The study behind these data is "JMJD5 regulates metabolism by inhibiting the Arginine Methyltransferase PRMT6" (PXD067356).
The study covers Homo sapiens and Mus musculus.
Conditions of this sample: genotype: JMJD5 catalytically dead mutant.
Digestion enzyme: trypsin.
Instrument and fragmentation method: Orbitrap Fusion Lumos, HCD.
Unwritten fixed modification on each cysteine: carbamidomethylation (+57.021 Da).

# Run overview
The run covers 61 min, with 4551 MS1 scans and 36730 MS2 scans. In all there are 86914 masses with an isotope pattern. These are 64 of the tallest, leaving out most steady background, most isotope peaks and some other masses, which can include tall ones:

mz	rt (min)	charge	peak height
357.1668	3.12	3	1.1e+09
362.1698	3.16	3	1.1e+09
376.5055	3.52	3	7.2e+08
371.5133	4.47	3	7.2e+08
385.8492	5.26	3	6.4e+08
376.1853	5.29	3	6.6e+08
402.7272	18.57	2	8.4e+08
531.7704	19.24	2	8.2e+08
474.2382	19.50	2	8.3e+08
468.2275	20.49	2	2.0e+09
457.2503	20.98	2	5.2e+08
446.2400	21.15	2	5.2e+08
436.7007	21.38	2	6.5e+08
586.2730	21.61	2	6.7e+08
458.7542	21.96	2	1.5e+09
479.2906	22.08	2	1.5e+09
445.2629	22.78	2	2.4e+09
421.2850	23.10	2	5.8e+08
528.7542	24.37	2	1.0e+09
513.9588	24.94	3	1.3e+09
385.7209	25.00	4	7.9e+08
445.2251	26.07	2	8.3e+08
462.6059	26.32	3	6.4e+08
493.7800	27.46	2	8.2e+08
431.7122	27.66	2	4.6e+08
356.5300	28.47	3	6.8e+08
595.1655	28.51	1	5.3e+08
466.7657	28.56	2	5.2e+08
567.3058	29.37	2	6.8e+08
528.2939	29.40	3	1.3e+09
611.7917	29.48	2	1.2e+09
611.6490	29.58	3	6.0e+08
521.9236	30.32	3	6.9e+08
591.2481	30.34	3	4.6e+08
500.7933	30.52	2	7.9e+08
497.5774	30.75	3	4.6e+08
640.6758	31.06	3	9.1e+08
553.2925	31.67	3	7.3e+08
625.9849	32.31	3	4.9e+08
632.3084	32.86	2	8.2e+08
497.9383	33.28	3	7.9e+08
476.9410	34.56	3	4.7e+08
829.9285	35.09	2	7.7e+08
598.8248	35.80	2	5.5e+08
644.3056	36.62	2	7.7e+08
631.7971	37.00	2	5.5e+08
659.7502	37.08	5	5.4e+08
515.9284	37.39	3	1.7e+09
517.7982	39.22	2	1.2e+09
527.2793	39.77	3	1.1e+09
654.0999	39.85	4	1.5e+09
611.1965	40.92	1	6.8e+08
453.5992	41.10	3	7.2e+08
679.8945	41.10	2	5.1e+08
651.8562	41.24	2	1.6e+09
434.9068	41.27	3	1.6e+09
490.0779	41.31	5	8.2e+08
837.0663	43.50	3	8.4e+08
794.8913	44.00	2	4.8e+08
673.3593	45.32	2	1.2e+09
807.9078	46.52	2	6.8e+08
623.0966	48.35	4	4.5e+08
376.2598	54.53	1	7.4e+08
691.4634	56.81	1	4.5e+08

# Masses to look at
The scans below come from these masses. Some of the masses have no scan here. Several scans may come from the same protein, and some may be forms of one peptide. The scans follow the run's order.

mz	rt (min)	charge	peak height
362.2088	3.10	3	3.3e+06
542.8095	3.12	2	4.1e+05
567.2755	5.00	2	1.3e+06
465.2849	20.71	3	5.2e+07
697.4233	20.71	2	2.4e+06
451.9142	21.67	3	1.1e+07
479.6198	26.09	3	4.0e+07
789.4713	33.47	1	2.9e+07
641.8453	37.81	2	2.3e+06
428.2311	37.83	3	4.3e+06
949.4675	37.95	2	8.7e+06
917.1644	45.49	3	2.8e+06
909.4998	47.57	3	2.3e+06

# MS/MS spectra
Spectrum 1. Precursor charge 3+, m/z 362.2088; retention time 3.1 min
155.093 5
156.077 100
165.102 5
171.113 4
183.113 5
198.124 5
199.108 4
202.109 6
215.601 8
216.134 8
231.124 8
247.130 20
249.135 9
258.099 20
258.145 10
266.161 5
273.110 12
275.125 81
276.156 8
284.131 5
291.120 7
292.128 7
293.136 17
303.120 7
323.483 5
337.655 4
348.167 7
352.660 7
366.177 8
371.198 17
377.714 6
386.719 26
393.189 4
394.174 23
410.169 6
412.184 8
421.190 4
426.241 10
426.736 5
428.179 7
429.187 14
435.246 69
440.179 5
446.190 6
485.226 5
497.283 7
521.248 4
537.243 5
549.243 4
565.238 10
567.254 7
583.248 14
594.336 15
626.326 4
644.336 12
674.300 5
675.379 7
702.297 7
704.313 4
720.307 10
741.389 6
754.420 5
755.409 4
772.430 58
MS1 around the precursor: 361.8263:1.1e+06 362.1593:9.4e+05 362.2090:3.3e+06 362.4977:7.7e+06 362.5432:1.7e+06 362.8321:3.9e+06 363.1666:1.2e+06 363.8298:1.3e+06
Fragment annotation: 435.246 [y7^2]; 772.430 [y6]; 386.719 [y6^2]; 594.336 [int. PPKRD]; 426.241 [y7-H2O^2]; 258.145 [y2-H2O]; 276.156 [y2]; 216.134 [b2]; 675.379 [y5]; 497.283 [int. PKRD]; 377.714 [y6-H2O^2]; 198.124 [b2-H2O]; 426.736 [y7-NH3^2]; 754.420 [y6-H2O]; 626.326 [int. PKRDE]; 755.409 [y6-NH3]; 199.108 [b2-NH3]
First choice: SKPPKRDEK [confident, 98%]

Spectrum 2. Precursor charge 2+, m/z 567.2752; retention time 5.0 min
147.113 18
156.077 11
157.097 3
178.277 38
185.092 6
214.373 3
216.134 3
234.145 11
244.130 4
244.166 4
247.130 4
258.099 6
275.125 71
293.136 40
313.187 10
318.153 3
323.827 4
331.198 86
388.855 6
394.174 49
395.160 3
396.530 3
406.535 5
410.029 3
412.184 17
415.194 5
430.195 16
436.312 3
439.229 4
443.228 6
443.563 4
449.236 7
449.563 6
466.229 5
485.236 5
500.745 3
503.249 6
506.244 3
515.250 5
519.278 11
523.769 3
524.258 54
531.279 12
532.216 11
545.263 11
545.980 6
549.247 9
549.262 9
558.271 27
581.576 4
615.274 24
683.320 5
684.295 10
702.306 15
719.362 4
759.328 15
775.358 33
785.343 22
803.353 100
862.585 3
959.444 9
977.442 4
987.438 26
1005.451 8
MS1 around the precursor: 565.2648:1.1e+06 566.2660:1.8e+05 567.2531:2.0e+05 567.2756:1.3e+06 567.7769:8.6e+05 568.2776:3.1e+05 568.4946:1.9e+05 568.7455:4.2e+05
Fragment annotation: 803.353 [b7]; 331.198 [y3]; 775.358 [a7]; 558.271 [precursor-H2O^2]; 987.438 [b9]; 615.274 [b5]; 785.343 [b7-H2O]; 147.113 [y1]; 702.306 [b6]; 234.145 [y2]; 519.278 [y5]; 313.187 [y3-H2O]; 684.295 [b6-H2O]; 959.444 [a9]; 185.092 [int. PS]; 415.194 [b3]; 719.362 [y7]; 977.442 [y9]; 157.097 [int. PS-CO]; 216.134 [y2-H2O]
First choice: REEAESTPSK [confident, 99%]

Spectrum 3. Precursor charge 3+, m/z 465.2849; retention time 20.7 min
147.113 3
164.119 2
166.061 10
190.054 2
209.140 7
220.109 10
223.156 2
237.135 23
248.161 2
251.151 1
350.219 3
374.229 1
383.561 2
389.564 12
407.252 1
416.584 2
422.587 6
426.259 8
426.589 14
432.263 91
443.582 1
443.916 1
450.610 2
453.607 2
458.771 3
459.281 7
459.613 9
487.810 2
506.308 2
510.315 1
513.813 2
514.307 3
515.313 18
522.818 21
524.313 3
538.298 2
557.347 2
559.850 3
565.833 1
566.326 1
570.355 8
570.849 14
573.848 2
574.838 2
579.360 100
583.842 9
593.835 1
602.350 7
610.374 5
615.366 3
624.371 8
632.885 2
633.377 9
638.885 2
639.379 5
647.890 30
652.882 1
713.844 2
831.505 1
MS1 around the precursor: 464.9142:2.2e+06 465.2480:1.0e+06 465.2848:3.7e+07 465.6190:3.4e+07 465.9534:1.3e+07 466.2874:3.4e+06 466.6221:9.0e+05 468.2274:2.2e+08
Fragment annotation: 579.360 [y10^2]; 432.263 [y11^3]; 647.890 [y11^2]; 237.135 [b2]; 522.818 [y9^2]; 515.313 [b9-H2O^2]; 570.849 [y10-NH3^2]; 459.613 [precursor-NH3^3]; 624.371 [b11^2]; 570.355 [y10-H2O^2]; 459.281 [precursor-H2O^3]; 209.140 [a2]; 639.379 [y11-NH3^2]; 147.113 [y1]; 615.366 [b11-H2O^2]; 350.219 [b3]; 514.307 [y9-NH3^2]; 524.313 [b9^2]; 638.885 [y11-H2O^2]; 573.848 [b10^2]; 223.156 [int. HI-CO]; 248.161 [y2]; 513.813 [y9-H2O^2]; 251.151 [int. HI]; 831.505 [y7]; 407.252 [y7-H2O^2]
First choice: VHIGRLTRNVTK [confident, 99%]

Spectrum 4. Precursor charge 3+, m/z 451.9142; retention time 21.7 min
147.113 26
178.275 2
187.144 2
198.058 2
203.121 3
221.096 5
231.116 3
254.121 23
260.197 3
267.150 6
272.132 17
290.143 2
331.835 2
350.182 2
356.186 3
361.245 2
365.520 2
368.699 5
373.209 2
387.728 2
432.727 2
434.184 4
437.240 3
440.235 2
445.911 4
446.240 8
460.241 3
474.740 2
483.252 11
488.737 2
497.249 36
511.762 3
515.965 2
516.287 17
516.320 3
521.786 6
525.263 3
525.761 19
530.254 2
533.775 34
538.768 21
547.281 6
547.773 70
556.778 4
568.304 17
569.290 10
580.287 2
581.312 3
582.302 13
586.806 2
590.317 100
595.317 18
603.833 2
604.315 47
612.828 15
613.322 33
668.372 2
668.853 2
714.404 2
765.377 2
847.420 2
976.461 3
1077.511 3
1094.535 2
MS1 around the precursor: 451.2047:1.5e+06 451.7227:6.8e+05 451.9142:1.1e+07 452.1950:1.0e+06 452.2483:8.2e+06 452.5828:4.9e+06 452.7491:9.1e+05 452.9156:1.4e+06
Fragment annotation: 547.773 [b8^2]; 604.315 [b9^2]; 497.249 [b7^2]; 147.113 [y1]; 538.768 [b8-H2O^2]; 446.240 [precursor-NH3^3]; 267.150 [a2]; 521.786 [y8-NH3^2]; 368.699 [b5^2]; 445.911 [precursor-H2O^3]; 260.197 [y2]; 1077.511 [b8-NH3]; 976.461 [b7-NH3]; 432.727 [b6^2]; 580.287 [b4]; 603.833 [y9^2]; 361.245 [y3]; 488.737 [b7-NH3^2]; 847.420 [b6-NH3]; 1094.535 [b8]; 387.728 [y6^2]
First choice: FFRERQETLK [confident, 99%]

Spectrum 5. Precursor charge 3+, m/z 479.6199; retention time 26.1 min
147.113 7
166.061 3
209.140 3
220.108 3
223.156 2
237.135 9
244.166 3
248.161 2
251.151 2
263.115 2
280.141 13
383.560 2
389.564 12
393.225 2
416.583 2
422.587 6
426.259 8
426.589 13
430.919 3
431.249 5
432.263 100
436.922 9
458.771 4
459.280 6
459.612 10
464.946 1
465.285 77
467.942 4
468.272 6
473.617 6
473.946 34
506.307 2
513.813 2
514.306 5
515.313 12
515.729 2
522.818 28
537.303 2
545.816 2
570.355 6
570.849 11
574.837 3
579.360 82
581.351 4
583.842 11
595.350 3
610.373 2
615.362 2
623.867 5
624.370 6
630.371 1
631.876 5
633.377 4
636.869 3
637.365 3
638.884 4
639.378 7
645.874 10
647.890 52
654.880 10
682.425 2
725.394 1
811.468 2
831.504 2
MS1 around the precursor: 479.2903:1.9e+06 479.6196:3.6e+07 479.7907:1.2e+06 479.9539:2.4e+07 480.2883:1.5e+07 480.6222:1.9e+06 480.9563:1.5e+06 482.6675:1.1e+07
Against scan 3, the neutral mass is about 43.00 Da heavier. The peaks in common include that scan's y1, y2, y7, y9^2, y10^2, y11^2 and y11^3. Moved by the same mass, divided by the ion's charge: that scan's b2 to 280.141, b3 to 393.225, b9^2 to 545.816, b10^2 to 595.350, b11^2 to 645.874.
Fragment annotation: 432.263 [y11^3]; 579.360 [y10^2]; 647.890 [y11^2]; 473.946 [precursor-NH3^3]; 522.818 [y9^2]; 280.141 [b2]; 570.849 [y10-NH3^2]; 645.874 [b11^2]; 639.378 [y11-NH3^2]; 147.113 [y1]; 570.355 [y10-H2O^2]; 473.617 [precursor-H2O^3]; 514.306 [y9-NH3^2]; 638.884 [y11-H2O^2]; 637.365 [b11-NH3^2]; 636.869 [b11-H2O^2]; 595.350 [b10^2]; 513.813 [y9-H2O^2]; 545.816 [b9^2]; 223.156 [int. HI-CO]; 248.161 [y2]; 537.303 [b9-NH3^2]; 393.225 [b3]; 831.504 [y7]; 251.151 [int. HI]
First choice: [+43.0058]-VHIGRLTRNVTK [probable, 85%]

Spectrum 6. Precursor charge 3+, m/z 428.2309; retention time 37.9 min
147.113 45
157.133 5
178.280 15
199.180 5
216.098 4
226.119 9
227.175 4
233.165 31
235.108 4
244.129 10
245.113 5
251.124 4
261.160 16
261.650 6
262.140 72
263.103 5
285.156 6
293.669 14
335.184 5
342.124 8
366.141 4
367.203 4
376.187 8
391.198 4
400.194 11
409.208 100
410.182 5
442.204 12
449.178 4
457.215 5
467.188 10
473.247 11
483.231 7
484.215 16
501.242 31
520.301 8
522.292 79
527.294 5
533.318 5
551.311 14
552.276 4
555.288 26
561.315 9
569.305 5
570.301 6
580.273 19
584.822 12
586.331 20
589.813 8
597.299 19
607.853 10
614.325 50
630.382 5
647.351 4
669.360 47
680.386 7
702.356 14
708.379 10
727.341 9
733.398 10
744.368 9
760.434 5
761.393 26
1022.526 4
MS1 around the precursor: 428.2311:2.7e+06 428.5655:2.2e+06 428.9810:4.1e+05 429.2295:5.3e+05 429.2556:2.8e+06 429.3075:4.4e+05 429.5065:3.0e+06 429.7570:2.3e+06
Fragment annotation: 409.208 [y3]; 522.292 [y4]; 262.140 [y2]; 614.325 [b5]; 669.360 [y5]; 147.113 [y1]; 501.242 [b4]; 233.165 [int. LF-CO]; 761.393 [b6]; 586.331 [a5]; 597.299 [b5-NH3]; 484.215 [b4-NH3]; 261.160 [int. LF]; 584.822 [y9^2]; 473.247 [a4]; 400.194 [b3]; 244.129 [y2-H2O]; 733.398 [a6]; 744.368 [b6-NH3]; 376.187 [int. LFD]; 520.301 [y8^2]; 483.231 [b4-H2O]; 261.650 [y4^2]; 245.113 [y2-NH3]; 263.103 [int. FD]; 335.184 [y5^2]; 235.108 [int. FD-CO]; 251.124 [b4^2]; 391.198 [y3-H2O]; 216.098 [a2]
First choice: NERTLFLFDK [confident, 99%]

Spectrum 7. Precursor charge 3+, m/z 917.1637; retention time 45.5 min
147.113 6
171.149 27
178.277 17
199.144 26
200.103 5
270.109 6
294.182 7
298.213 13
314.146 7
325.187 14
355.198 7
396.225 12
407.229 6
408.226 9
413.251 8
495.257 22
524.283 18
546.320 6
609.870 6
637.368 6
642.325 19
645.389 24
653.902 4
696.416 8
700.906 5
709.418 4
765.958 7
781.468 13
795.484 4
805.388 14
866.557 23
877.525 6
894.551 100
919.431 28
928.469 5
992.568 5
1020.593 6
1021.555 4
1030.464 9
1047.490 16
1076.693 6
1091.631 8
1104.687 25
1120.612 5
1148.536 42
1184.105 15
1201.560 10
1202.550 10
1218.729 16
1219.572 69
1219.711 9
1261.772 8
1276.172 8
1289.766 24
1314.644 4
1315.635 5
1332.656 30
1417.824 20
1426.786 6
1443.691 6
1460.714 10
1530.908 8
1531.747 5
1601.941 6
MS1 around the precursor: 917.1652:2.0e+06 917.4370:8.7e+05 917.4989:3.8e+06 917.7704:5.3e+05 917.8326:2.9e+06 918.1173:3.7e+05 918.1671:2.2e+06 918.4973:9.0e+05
Fragment annotation: 894.551 [b8]; 1219.572 [y10]; 1148.536 [y9]; 1332.656 [y11]; 919.431 [y7]; 171.149 [a2]; 199.144 [b2]; 1104.687 [b10]; 645.389 [b12^2]; 1289.766 [b12]; 866.557 [a8]; 495.257 [y4]; 1417.824 [b13]; 642.325 [y5]; 524.283 [int. PLNAQ]; 1218.729 [b11]; 1047.490 [y8]; 325.187 [int. NLP]; 805.388 [y6]; 781.468 [b7]; 298.213 [b3]; 396.225 [int. PLNA]; 1202.550 [y10-NH3]; 1201.560 [y10-H2O]; 1460.714 [y12]; 1030.464 [y8-NH3]; 408.226 [y3]; 1276.172 [y22^2]; 1530.908 [b14]; 1261.772 [a12]; 314.146 [int. NAQ]; 294.182 [y2]; 765.958 [b14^2]; 637.368 [int. PLNAQI]; 877.525 [b8-NH3]; 1443.691 [y12-NH3]; 609.870 [b11^2]; 1601.941 [b15]; 1076.693 [a10]; 147.113 [y1]; 700.906 [b13-NH3^2]; 200.103 [int. AQ]; 1531.747 [y13]; 928.469 [y16^2]; 1315.635 [y11-NH3]; 1314.644 [y11-H2O]; 709.418 [b13^2]
First choice: VVVVNRNLPLNAQIATQNYFSNFK [confident, 99%]

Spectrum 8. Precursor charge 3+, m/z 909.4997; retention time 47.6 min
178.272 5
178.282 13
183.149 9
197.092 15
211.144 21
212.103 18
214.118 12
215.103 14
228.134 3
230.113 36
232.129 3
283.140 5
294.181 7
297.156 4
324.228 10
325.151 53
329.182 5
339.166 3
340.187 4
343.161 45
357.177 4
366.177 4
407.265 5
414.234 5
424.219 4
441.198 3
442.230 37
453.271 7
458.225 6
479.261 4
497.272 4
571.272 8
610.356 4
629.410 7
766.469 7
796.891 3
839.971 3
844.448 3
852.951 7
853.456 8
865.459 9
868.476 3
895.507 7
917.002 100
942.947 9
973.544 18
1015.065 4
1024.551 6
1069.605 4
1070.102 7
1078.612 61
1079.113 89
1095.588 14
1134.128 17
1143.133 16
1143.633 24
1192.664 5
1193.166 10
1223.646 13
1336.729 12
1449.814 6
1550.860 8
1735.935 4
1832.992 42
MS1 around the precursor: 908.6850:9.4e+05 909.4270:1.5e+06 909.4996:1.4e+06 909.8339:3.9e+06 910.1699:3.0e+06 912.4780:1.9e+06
Fragment annotation: 917.002 [y18^2]; 1079.113 [y21^2+i]; 1078.612 [y21^2]; 325.151 [b3-H2O]; 343.161 [b3]; 1832.992 [y18]; 442.230 [b4]; 230.113 [int. TQ]; 1143.633 [y22^2+i]; 211.144 [int. PL]; 212.103 [int. PGG]; 973.544 [y19^2]; 1134.128 [y22-H2O^2]; 1143.133 [y22^2]; 197.092 [b2-H2O]; 1095.588 [y10]; 215.103 [b2]; 1223.646 [y11]; 1336.729 [y12]; 1193.166 [y23^2+i]; 324.228 [int. PLL]; 183.149 [int. PL-CO]; 1550.860 [y14]; 571.272 [b5]; 453.271 [int. EPLL]; 895.507 [y8]; 766.469 [y7]; 1070.102 [y21-NH3^2]; 629.410 [y6]; 458.225 [int. TQVE]; 1449.814 [y13]; 1024.551 [y9]; 283.140 [int. PGGA]; 329.182 [int. TQV]; 1192.664 [y23^2]; 414.234 [a4]; 357.177 [int. QVE]; 1735.935 [y17]; 340.187 [int. EPL]; 1069.605 [y21-H2O^2]; 424.219 [b4-H2O]; 497.272 [int. PGGATL]; 339.166 [int. QVE-H2O]; 839.971 [y16^2]; 228.134 [int. QV]; 868.476 [y17^2]
First choice: [+42.0106]-ATQVEPLLPGGATLLQAEEHGGLVRK [confident, 99%]

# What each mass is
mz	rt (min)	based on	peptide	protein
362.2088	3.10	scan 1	SKPPKRDEK	RNPS1
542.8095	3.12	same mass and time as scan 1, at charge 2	SKPPKRDEK	RNPS1
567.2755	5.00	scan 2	REEAESTPSK	PLEKHG1
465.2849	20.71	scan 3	VHIGRLTRNVTK	RNPS1
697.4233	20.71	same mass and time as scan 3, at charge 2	VHIGRLTRNVTK	RNPS1
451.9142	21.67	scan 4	FFRERQETLK	PLEKHG1
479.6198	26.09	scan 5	[+43.0058]-VHIGRLTRNVTK	RNPS1
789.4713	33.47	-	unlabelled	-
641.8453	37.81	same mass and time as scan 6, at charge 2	NERTLFLFDK	PLEKHG1
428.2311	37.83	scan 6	NERTLFLFDK	PLEKHG1
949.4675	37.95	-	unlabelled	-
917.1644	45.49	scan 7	VVVVNRNLPLNAQIATQNYFSNFK	PLEKHG1
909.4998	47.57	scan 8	[+42.0106]-ATQVEPLLPGGATLLQAEEHGGLVRK	LARP1

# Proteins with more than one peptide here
- Scans 1, 3 and 5: 2 peptides of RNA-binding protein with serine-rich domain 1 (RNPS1, Q15287). These scans cover residues 141-149 and 163-174 of its 305 residues.
- Scans 2, 4, 6 and 7: 4 peptides of Pleckstrin homology domain-containing family G member 1 (PLEKHG1, Q9ULL1). These scans cover residues 227-236, 337-346, 676-685 and 1248-1271 of its 1385 residues.